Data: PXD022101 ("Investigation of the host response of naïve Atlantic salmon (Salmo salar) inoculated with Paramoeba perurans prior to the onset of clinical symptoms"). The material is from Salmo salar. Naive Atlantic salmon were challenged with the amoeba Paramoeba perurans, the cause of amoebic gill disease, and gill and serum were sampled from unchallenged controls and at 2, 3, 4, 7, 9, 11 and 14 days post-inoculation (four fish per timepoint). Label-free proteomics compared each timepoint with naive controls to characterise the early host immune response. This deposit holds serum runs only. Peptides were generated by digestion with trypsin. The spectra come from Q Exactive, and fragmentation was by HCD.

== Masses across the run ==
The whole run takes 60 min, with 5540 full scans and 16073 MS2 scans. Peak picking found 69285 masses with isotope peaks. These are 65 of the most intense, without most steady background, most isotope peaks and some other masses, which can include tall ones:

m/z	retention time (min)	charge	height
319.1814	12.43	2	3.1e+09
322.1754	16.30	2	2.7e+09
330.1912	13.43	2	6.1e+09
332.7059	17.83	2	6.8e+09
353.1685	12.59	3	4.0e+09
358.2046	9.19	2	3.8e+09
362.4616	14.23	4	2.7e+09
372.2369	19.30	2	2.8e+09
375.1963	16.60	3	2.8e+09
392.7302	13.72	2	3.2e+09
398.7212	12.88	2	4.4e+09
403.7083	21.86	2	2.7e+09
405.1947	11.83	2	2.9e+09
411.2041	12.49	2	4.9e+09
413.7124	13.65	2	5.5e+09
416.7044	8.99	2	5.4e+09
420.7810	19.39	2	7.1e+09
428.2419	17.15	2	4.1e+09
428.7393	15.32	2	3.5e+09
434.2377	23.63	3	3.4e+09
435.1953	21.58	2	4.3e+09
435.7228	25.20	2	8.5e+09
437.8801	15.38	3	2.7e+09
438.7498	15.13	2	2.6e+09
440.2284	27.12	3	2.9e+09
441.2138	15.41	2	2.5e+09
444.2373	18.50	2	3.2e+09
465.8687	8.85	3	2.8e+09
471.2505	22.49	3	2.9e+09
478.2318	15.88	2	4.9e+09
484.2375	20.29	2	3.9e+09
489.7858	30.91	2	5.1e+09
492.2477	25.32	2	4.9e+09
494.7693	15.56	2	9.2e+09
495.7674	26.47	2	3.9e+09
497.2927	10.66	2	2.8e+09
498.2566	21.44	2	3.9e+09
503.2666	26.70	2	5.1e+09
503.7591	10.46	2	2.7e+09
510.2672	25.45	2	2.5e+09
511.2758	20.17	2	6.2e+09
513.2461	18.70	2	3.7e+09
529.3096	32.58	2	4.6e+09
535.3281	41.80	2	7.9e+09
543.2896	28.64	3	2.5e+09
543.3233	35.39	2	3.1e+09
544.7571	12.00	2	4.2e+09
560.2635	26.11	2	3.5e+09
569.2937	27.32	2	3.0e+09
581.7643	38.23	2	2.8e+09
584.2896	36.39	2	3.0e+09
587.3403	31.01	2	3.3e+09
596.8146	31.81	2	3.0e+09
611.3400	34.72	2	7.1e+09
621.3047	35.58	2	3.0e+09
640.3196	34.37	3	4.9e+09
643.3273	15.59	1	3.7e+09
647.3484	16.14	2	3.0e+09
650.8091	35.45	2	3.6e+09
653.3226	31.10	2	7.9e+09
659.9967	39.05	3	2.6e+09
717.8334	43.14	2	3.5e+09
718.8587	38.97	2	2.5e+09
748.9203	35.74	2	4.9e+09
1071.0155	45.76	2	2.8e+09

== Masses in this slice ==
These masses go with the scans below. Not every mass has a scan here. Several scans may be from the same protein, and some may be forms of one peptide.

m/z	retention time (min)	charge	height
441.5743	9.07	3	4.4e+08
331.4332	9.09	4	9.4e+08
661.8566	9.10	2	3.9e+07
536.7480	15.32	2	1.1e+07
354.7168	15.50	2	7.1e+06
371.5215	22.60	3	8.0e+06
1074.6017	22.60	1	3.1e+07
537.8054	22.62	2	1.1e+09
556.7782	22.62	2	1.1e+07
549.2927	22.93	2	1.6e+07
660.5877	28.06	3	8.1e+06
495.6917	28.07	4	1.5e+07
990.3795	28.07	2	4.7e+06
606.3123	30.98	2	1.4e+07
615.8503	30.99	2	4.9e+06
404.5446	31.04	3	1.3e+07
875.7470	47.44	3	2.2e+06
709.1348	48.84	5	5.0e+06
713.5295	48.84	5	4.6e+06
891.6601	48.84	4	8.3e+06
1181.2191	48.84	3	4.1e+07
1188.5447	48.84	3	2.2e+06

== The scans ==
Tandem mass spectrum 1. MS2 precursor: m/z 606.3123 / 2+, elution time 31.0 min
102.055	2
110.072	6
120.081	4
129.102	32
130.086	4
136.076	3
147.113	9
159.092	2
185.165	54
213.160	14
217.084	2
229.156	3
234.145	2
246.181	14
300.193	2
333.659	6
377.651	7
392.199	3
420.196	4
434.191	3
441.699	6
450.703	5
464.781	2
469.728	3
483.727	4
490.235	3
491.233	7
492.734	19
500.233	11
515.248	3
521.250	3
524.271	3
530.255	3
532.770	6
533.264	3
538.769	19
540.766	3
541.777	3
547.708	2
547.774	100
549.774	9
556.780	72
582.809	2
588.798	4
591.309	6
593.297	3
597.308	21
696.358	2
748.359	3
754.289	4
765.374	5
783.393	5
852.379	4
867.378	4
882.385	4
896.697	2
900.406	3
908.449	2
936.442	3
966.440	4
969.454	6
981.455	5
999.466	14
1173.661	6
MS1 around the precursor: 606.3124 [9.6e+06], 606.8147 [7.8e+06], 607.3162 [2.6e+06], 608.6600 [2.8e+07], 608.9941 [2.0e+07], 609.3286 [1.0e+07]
Ion assignments: {"246.18": "y2", "696.36": "y6", "783.39": "y7", "392.20": "y7^2", "999.47": "y9", "500.23": "y9^2", "549.77": "y10^2", "213.16": "b2", "300.19": "b3", "754.29": "b7", "867.38": "b8", "966.44": "b9", "547.77": "b10^2", "229.16": "y2-NH3", "765.37": "y7-H2O", "981.46": "y9-H2O", "491.23": "y9-H2O^2", "540.77": "y10-H2O^2", "538.77": "b10-H2O^2", "185.17": "a2", "597.31": "precursor-H2O^2", "217.08": "int SE", "102.06": "imm(E)"}
Potential peptides:
1) LVSESAELVKV plus a calcium ion in place of two protons (+37.947 Da), site not determined (highly likely)
Source protein: Albumin 2 (alb2, Q03156) (or a close relative)

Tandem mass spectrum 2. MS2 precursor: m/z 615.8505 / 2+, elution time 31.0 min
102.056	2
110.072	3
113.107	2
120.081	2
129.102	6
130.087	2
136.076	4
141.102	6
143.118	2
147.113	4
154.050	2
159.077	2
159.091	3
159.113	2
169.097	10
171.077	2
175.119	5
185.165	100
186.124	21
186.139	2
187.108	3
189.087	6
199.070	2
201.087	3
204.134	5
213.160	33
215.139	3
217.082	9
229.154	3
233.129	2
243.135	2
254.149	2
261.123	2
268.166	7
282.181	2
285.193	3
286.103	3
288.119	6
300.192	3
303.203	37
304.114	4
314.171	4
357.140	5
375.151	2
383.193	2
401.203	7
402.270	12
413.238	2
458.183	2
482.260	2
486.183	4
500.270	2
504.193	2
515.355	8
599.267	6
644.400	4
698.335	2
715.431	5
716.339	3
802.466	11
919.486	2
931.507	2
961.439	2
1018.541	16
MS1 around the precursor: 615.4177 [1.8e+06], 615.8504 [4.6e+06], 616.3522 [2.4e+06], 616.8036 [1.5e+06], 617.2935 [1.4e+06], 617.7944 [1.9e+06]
Relative to scan 1, the neutral mass is about 19.08 Da heavier. The peaks in common include that scan's b2 and b3. Moved by the same mass: that scan's y6 to 715.43, y7 to 802.47, y9 to 1018.54.
Ion assignments: {"303.20": "y2", "402.27": "y3", "515.36": "y4", "644.40": "y5", "715.43": "y6", "802.47": "y7", "931.51": "y8", "1018.54": "y9", "213.16": "b2", "300.19": "b3", "716.34": "b7", "285.19": "y2-H2O", "282.18": "b3-H2O", "698.34": "b7-H2O", "185.17": "a2", "159.08": "int SA", "159.11": "int VS-CO", "169.10": "int VS-H2O", "187.11": "int VS", "189.09": "int SE-CO", "199.07": "int SE-H2O", "201.09": "int AE", "215.14": "int EL-CO", "217.08": "int SE", "243.14": "int EL", "286.10": "int SES-H2O", "288.12": "int ESA", "304.11": "int SES", "314.17": "int AEL", "375.15": "int SESA", "401.20": "int SAEL", "413.24": "int AELV", "102.06": "imm(E)"}
Potential peptides:
1) LVSESAELVK[Carbamidomethyl]V (more likely than not)
Source protein: Albumin 2 (alb2, Q03156) (or a close relative), if the peptide is right

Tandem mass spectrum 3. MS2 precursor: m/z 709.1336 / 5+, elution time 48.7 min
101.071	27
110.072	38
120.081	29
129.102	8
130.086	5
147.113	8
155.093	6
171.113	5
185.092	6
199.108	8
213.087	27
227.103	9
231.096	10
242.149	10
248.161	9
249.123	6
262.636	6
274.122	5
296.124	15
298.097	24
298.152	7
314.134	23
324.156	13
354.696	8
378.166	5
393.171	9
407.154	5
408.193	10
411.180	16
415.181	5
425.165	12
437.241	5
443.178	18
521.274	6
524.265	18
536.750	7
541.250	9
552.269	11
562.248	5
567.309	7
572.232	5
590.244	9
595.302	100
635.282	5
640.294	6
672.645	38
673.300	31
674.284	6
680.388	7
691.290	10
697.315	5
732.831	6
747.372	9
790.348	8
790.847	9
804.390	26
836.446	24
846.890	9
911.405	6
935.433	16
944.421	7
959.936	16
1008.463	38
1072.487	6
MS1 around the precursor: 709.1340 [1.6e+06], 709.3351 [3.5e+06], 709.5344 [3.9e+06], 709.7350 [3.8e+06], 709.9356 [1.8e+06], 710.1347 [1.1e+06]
Ion assignments: {"147.11": "y1", "248.16": "y2", "408.19": "y3", "521.27": "y4", "747.37": "y6", "804.39": "y7", "935.43": "y8", "1072.49": "y9", "536.75": "y9^2", "697.32": "y12^2", "732.83": "y13^2", "790.35": "y14^2", "846.89": "y15^2", "911.41": "y16^2", "959.94": "y17^2", "640.29": "y17^3", "1008.46": "y18^2", "672.65": "y18^3", "298.10": "b2", "411.18": "b3", "524.27": "b4", "262.64": "b4^2", "595.30": "b5", "298.15": "b5^2", "354.70": "b6^2", "836.45": "b7", "129.10": "y1-H2O", "130.09": "y1-NH3", "393.17": "b3-H2O", "567.31": "a5", "171.11": "int TP-CO", "185.09": "int PD-CO", "199.11": "int TP", "213.09": "int PD", "227.10": "int PE", "231.10": "int TE", "242.15": "int IQ", "249.12": "int FT", "274.12": "int C[Carbamidomethyl]I", "296.12": "int PDT-H2O", "314.13": "int PDT", "324.16": "int PPE", "378.17": "int TEF", "437.24": "int PPEL", "443.18": "int PDTE", "552.27": "int PPELD", "590.24": "int PDTEF", "691.29": "int PDTEFT", "101.07": "imm(Q)", "110.07": "imm(H)", "120.08": "imm(F)", "790.85": "y14^2+i"}
Potential peptides:
1) HC[Carbamidomethyl]ILAIQPDTEFTPPELDASSFHMGPELC[Carbamidomethyl]TK (almost certain)
Source protein: Albumin 2 (alb2, Q03156) (or a close relative)

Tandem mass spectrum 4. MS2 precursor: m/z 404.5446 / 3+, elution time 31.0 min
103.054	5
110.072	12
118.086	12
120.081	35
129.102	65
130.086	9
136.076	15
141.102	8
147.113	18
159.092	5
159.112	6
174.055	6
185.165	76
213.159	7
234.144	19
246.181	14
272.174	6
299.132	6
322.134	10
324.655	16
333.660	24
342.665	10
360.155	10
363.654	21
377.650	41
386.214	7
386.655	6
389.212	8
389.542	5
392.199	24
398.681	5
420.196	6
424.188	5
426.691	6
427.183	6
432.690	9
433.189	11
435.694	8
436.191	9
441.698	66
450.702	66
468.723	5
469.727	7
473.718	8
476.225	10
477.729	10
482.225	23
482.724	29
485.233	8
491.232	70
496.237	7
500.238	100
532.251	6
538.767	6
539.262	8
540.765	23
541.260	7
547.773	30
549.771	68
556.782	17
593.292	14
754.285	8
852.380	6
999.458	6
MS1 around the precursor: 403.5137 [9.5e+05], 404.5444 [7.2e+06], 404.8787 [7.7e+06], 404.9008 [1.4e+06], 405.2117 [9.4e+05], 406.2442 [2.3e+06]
The same neutral mass as scan 1, at another charge and at about the same time. Shared peaks include that scan's b2, b7, b10^2, y2, y7^2, y9, y9^2 and y10^2.
Ion assignments: {"118.09": "y1", "246.18": "y2", "392.20": "y7^2", "999.46": "y9", "500.24": "y9^2", "549.77": "y10^2", "213.16": "b2", "754.29": "b7", "547.77": "b10^2", "491.23": "y9-H2O^2", "540.77": "y10-H2O^2", "541.26": "y10-NH3^2", "538.77": "b10-H2O^2", "539.26": "b10-NH3^2", "185.17": "a2"}
Potential peptides:
1) LVSESAELVKV with a calcium ion in place of two protons (+37.947 Da) (unlocalised) (highly likely)
Source protein: Albumin 2 (alb2, Q03156) (or a close relative)

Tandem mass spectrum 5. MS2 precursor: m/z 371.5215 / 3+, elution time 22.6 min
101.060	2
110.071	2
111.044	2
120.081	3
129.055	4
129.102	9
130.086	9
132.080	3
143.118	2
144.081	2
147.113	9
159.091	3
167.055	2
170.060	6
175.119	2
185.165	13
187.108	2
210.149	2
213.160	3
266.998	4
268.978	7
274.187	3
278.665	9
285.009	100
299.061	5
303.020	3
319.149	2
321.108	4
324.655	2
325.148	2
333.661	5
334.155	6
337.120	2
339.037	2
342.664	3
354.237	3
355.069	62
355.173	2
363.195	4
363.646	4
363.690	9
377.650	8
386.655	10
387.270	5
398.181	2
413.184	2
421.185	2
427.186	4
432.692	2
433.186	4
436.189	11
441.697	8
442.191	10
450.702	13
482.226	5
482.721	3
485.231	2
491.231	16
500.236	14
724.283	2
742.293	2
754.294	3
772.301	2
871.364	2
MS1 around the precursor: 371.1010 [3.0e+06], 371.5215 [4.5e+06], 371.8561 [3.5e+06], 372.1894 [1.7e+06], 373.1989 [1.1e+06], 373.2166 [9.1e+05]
Relative to scan 1, the neutral mass is about 99.07 Da lighter. Recurring here: scan 1's b2 and b7. Shifted by that mass, divided by the ion's charge: scan 1's y2 to 147.11 (y1 here), y7^2 to 342.66 (y6^2 here), y9^2 to 450.70 (y8^2 here), y10^2 to 500.24 (y9^2 here).
Ion assignments: {"147.11": "y1", "342.66": "y6^2", "450.70": "y8^2", "500.24": "y9^2", "213.16": "b2", "754.29": "b7", "129.10": "y1-H2O", "130.09": "y1-NH3", "333.66": "y6-H2O^2", "334.16": "y6-NH3^2", "398.18": "y7-H2O^2", "441.70": "y8-H2O^2", "442.19": "y8-NH3^2", "491.23": "y9-H2O^2", "185.17": "a2"}
Potential peptides:
1) LVSESAELVK with a calcium ion in place of two protons (+37.947 Da) (unlocalised) (highly likely)
Source protein: Albumin 2 (alb2, Q03156) (or a close relative)

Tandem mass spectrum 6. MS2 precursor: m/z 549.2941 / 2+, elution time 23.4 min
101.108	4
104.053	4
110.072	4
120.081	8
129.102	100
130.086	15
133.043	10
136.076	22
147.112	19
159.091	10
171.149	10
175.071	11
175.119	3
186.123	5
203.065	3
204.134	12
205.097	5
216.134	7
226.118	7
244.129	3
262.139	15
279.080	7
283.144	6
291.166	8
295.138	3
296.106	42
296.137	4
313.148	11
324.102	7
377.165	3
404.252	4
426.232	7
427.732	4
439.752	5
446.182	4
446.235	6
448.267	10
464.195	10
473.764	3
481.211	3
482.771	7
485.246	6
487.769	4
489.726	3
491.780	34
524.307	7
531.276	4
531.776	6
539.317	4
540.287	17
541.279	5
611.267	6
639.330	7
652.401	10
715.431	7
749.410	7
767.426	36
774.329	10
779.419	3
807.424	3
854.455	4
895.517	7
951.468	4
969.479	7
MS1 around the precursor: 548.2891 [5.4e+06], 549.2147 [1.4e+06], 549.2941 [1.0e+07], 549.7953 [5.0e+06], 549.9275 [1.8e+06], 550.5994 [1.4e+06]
Ion assignments: none
Potential peptides: none found

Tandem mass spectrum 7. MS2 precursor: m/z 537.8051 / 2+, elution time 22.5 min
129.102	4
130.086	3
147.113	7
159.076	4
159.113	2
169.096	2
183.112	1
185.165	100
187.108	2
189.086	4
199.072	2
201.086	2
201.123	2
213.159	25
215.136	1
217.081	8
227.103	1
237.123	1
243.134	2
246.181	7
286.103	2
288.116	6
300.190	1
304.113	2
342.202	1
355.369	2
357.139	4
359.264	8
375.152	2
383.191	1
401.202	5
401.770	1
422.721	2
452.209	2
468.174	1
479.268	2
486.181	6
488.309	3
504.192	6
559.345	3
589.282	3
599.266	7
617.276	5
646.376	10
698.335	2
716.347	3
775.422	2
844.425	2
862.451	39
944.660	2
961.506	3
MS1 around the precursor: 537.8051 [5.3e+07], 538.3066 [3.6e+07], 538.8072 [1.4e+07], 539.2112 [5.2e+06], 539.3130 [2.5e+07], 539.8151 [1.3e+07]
Compared with scan 5, this peptide measures about 37.95 Da lighter. Shared peaks include scan 5's b2 and y1. Moved by the same mass: that scan's b7 to 716.35.
Ion assignments: {"147.11": "y1", "246.18": "y2", "359.26": "y3", "488.31": "y4", "559.35": "y5", "646.38": "y6", "775.42": "y7", "862.45": "y8", "213.16": "b2", "300.19": "b3", "716.35": "b7", "129.10": "y1-H2O", "130.09": "y1-NH3", "422.72": "y8-H2O^2", "698.34": "b7-H2O", "185.17": "a2", "159.08": "int SA", "159.11": "int VS-CO", "169.10": "int VS-H2O", "187.11": "int VS", "189.09": "int SE-CO", "199.07": "int SE-H2O", "201.09": "int AE", "217.08": "int SE", "243.13": "int EL", "286.10": "int SES-H2O", "288.12": "int ESA", "304.11": "int SES", "342.20": "int ELV", "375.15": "int SESA", "401.20": "int SAEL"}
Potential peptides:
1) LVSESAELVK (almost certain)
Source protein: Albumin 2 (alb2, Q03156) (or a close relative)

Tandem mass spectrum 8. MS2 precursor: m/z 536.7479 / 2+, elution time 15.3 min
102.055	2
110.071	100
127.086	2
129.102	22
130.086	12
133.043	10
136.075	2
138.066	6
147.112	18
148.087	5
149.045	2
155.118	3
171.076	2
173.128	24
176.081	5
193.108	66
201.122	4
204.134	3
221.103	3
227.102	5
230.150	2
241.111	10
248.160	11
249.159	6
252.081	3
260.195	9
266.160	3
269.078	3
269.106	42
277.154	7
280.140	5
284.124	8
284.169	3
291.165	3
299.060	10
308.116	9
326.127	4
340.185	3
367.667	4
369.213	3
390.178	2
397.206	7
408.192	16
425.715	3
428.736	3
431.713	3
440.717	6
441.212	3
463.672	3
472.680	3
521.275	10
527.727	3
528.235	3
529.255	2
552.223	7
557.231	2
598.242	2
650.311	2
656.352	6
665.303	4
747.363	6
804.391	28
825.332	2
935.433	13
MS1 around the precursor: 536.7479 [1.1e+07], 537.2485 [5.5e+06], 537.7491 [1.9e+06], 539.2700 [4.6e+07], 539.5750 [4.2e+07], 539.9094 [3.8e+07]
Relative to scan 3, this peptide measures about 2469.15 Da lighter. Shared peaks include scan 3's y1, y2, y3, y4, y6, y7 and y8.
Ion assignments: {"147.11": "y1", "248.16": "y2", "408.19": "y3", "521.28": "y4", "650.31": "y5", "747.36": "y6", "804.39": "y7", "935.43": "y8", "269.11": "b2", "326.13": "b3", "552.22": "b5", "665.30": "b6", "825.33": "b7", "129.10": "y1-H2O", "130.09": "y1-NH3", "230.15": "y2-H2O", "390.18": "y3-H2O", "308.12": "b3-H2O", "241.11": "a2", "528.24": "precursor-NH3^2", "227.10": "int PE", "284.12": "int GPE", "340.19": "int PEL", "397.21": "int GPEL", "102.06": "imm(E)", "110.07": "imm(H)", "133.04": "imm(C(cam))"}
Potential peptides:
1) HMGPELC[Carbamidomethyl]TK (almost certain)
Source protein: Albumin 2 (alb2, Q03156) (or a close relative)

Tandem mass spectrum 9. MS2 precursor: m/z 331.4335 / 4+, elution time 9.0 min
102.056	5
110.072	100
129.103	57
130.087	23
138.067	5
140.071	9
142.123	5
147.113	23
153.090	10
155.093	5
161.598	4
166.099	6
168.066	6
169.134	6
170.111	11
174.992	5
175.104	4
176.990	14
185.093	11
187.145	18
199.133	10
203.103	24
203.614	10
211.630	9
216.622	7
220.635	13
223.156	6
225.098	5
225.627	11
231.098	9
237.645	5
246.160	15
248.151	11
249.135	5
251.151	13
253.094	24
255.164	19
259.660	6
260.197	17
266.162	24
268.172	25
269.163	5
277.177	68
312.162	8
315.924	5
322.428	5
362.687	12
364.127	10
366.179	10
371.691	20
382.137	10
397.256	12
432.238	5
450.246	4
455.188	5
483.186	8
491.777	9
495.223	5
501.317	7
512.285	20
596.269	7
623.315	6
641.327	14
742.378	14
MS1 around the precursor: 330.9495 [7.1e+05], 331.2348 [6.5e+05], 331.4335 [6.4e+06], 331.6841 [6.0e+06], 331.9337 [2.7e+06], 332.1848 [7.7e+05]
Ion assignments: {"147.11": "y1", "260.20": "y2", "397.26": "y3", "199.13": "y3^2", "512.29": "y4", "641.33": "y5", "742.38": "y6", "371.69": "y6^2", "266.16": "b2", "129.10": "y1-H2O", "130.09": "y1-NH3", "623.32": "y5-H2O", "312.16": "y5-H2O^2", "362.69": "y6-H2O^2", "248.15": "b2-H2O", "249.14": "b2-NH3", "175.10": "b3-H2O^2", "450.25": "b4-H2O", "225.63": "b4-H2O^2", "364.13": "int EDH-H2O", "366.18": "int DHL", "382.14": "int EDH", "483.19": "int TEDH", "495.22": "int EDHL", "102.06": "imm(E)", "110.07": "imm(H)"}
Potential peptides:
1) HKTTITEDHLK (almost certain)
Source protein: Albumin 2 (alb2, Q03156) (or a close relative)

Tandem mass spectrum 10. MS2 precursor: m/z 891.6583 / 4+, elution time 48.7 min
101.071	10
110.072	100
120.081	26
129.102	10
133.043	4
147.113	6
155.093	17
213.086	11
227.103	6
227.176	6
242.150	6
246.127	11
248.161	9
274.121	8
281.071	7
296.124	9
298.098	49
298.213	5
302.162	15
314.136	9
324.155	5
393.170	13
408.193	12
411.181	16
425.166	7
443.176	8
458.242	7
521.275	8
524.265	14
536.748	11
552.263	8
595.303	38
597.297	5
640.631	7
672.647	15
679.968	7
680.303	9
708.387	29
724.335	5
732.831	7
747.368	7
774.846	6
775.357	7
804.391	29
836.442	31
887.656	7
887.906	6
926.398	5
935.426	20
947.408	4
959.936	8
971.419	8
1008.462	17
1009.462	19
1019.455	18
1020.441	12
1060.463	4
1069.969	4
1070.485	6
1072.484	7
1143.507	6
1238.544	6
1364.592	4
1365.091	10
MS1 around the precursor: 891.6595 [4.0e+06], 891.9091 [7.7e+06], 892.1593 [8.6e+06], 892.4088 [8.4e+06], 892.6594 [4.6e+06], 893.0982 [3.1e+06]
Ion assignments: none
Potential peptides: unidentified

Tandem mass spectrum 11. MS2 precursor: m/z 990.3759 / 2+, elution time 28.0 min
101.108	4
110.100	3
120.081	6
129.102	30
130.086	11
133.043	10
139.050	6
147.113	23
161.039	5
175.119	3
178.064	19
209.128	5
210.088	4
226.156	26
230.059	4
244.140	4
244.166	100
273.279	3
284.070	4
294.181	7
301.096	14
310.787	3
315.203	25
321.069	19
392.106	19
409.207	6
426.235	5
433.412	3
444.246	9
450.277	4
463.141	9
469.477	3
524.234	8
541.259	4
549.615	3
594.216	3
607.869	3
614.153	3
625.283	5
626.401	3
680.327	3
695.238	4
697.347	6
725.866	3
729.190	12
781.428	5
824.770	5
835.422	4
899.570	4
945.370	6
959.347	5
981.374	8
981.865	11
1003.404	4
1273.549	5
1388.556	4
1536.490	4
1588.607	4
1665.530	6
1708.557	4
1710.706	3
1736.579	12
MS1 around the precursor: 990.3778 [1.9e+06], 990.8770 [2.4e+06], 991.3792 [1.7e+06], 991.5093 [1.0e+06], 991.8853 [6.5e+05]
Ion assignments: {"147.11": "y1", "244.17": "y2", "315.20": "y3", "444.25": "y4", "1003.40": "y8", "1273.55": "y11", "1388.56": "y12", "321.07": "b2", "392.11": "b3", "463.14": "b4", "1536.49": "b13", "1736.58": "b15", "129.10": "y1-H2O", "130.09": "y1-NH3", "226.16": "y2-H2O", "426.24": "y4-H2O", "959.35": "b9-H2O", "133.04": "a1", "981.37": "precursor-H2O^2", "981.87": "precursor-NH3^2", "101.11": "imm(K)", "120.08": "imm(F)"}
Potential peptides:
1) C[Carbamidomethyl]C[Carbamidomethyl]AAEDQAAC[Carbamidomethyl]FTEEAPK plus a sodium ion in place of a proton (+21.982 Da), site not determined (highly likely)
Source protein: Albumin 2 (alb2, Q03156) (or a close relative)

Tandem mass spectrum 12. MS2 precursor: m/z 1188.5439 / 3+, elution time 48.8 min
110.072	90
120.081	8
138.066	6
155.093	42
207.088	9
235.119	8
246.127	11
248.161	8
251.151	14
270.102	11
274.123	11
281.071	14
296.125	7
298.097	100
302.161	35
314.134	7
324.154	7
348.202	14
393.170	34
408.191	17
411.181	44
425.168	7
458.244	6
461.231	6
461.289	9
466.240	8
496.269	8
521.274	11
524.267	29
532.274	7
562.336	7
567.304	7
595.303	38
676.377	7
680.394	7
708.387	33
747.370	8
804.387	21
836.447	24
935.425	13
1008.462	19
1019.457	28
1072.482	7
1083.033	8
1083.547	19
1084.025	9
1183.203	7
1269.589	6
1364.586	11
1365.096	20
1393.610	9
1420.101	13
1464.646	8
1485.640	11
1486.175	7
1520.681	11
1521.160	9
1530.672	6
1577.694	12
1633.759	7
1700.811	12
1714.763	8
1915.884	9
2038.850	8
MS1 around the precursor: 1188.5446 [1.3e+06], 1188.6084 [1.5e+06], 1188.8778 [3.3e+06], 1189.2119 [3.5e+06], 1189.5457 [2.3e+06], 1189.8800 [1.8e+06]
Relative to scan 3, the neutral mass is about 21.98 Da heavier. The peaks in common include scan 3's b7, y2, y3, y4, y6, y7, y8 and y9. Moved by the same mass, divided by the ion's charge: that scan's y18^2 to 1019.46.
Ion assignments: {"248.16": "y2", "408.19": "y3", "521.27": "y4", "747.37": "y6", "804.39": "y7", "935.43": "y8", "1072.48": "y9", "1393.61": "y12", "1464.65": "y13", "1714.76": "y15", "1019.46": "y18^2", "1364.59": "y24^2", "1520.68": "y27^2", "1633.76": "y29^2", "298.10": "b2", "411.18": "b3", "524.27": "b4", "595.30": "b5", "708.39": "b6", "836.45": "b7", "1420.10": "y25-NH3^2", "393.17": "b3-H2O", "458.24": "b8-H2O^2", "270.10": "a2", "496.27": "a4", "567.30": "a5", "680.39": "a6", "246.13": "int C[Carbamidomethyl]I-CO", "274.12": "int C[Carbamidomethyl]I", "296.13": "int PDT-H2O", "314.13": "int PDT", "324.15": "int PPE", "110.07": "imm(H)", "120.08": "imm(F)", "1365.10": "y24^2+i"}
Potential peptides:
1) HC[Carbamidomethyl]ILAIQPDTEFTPPELDASSFHMGPELC[Carbamidomethyl]TK with a sodium ion in place of a proton (+21.982 Da); the site is not settled (highly likely)
Source protein: Albumin 2 (alb2, Q03156) (or a close relative)

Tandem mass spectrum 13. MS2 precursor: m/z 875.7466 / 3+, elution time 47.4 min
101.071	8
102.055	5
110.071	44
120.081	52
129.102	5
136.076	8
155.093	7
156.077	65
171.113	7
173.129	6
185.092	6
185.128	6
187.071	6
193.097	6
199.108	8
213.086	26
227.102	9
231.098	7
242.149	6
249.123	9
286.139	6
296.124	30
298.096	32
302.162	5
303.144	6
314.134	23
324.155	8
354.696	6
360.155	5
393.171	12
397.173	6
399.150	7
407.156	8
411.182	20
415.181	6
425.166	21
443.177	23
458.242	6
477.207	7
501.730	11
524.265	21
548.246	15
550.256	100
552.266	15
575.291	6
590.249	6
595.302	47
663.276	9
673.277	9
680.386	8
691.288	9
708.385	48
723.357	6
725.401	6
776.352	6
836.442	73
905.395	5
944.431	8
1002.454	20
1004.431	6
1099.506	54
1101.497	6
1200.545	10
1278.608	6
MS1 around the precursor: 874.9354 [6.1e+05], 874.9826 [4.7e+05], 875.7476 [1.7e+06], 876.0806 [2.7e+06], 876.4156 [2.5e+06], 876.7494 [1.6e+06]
Compared with scan 3, this peptide measures about 916.41 Da lighter. Shared peaks include that scan's b2, b3, b4, b5, b6^2 and b7. Shifted by that mass, divided by the ion's charge: scan 3's y9 to 156.08 (y1 here), y17^2 to 501.73 (y9^2 here), y18^2 to 550.26 (y10^2 here).
Ion assignments: {"156.08": "y1", "303.14": "y2", "477.21": "y4", "548.25": "y5", "663.28": "y6", "776.35": "y7", "905.40": "y8", "1002.45": "y9", "501.73": "y9^2", "1099.51": "y10", "550.26": "y10^2", "1200.55": "y11", "298.10": "b2", "411.18": "b3", "524.27": "b4", "595.30": "b5", "708.39": "b6", "354.70": "b6^2", "836.44": "b7", "575.29": "b10^2", "1278.61": "b11", "393.17": "b3-H2O", "458.24": "b8-H2O^2", "680.39": "a6", "171.11": "int TP-CO", "185.09": "int PD-CO", "185.13": "int LA", "187.07": "int DA", "199.11": "int TP", "213.09": "int PD", "227.10": "int PE", "231.10": "int TE", "242.15": "int IQ", "249.12": "int FT", "296.12": "int PDT-H2O", "314.13": "int PDT", "324.16": "int PPE", "443.18": "int PDTE", "552.27": "int PPELD", "590.25": "int PDTEF", "691.29": "int PDTEFT", "101.07": "imm(Q)", "102.06": "imm(E)", "110.07": "imm(H)", "120.08": "imm(F)"}
Potential peptides:
1) HC[Carbamidomethyl]ILAIQPDTEFTPPELDASSFH (almost certain)
Source protein: Albumin 2 (alb2, Q03156) (or a close relative)

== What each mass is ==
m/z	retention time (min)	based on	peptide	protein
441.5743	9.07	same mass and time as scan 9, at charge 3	HKTTITEDHLK	alb2 (or a close relative)
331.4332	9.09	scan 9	HKTTITEDHLK	alb2 (or a close relative)
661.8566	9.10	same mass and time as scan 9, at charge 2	HKTTITEDHLK	alb2 (or a close relative)
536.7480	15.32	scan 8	HMGPELC[Carbamidomethyl]TK	alb2 (or a close relative)
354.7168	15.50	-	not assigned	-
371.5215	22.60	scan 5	LVSESAELVK and a calcium ion in place of two protons (+37.947 Da), position not fixed by the fragments	alb2 (or a close relative)
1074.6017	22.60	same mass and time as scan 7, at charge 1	LVSESAELVK	alb2 (or a close relative)
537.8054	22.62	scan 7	LVSESAELVK	alb2 (or a close relative)
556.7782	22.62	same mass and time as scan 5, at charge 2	LVSESAELVK plus a calcium ion in place of two protons (+37.947 Da), site not determined	alb2 (or a close relative)
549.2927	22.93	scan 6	not assigned	-
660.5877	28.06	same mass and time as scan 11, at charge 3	C[Carbamidomethyl]C[Carbamidomethyl]AAEDQAAC[Carbamidomethyl]FTEEAPK, carrying a sodium ion in place of a proton (+21.982 Da) at an undetermined site	alb2 (or a close relative)
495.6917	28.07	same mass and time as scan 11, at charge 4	C[Carbamidomethyl]C[Carbamidomethyl]AAEDQAAC[Carbamidomethyl]FTEEAPK with a sodium ion in place of a proton (+21.982 Da) (unlocalised)	alb2 (or a close relative)
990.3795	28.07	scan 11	C[Carbamidomethyl]C[Carbamidomethyl]AAEDQAAC[Carbamidomethyl]FTEEAPK + a sodium ion in place of a proton (+21.982 Da) (site open)	alb2 (or a close relative)
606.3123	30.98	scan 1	LVSESAELVKV, carrying a calcium ion in place of two protons (+37.947 Da) at an undetermined site	alb2 (or a close relative)
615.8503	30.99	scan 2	LVSESAELVK[Carbamidomethyl]V (uncertain)	alb2 (or a close relative), if the peptide is right
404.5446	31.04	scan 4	LVSESAELVKV, carrying a calcium ion in place of two protons (+37.947 Da) at an undetermined site	alb2 (or a close relative)
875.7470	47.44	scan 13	HC[Carbamidomethyl]ILAIQPDTEFTPPELDASSFH	alb2 (or a close relative)
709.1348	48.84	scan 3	HC[Carbamidomethyl]ILAIQPDTEFTPPELDASSFHMGPELC[Carbamidomethyl]TK	alb2 (or a close relative)
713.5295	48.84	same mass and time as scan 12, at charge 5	HC[Carbamidomethyl]ILAIQPDTEFTPPELDASSFHMGPELC[Carbamidomethyl]TK + a sodium ion in place of a proton (+21.982 Da) (site open)	alb2 (or a close relative)
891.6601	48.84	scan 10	not assigned	-
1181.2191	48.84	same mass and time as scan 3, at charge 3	HC[Carbamidomethyl]ILAIQPDTEFTPPELDASSFHMGPELC[Carbamidomethyl]TK	alb2 (or a close relative)
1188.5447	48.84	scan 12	HC[Carbamidomethyl]ILAIQPDTEFTPPELDASSFHMGPELC[Carbamidomethyl]TK and a sodium ion in place of a proton (+21.982 Da), position not fixed by the fragments	alb2 (or a close relative)

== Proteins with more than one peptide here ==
- Scans 1, 3, 4, 5, 7, 8, 9, 11, 12 and 13: 7 peptides of Albumin 2 (alb2, Q03156). These scans cover residues 509-539, 558-568 and 581-608 of its 608 residues. Each could also come from a close relative. Scan 2 may belong here too.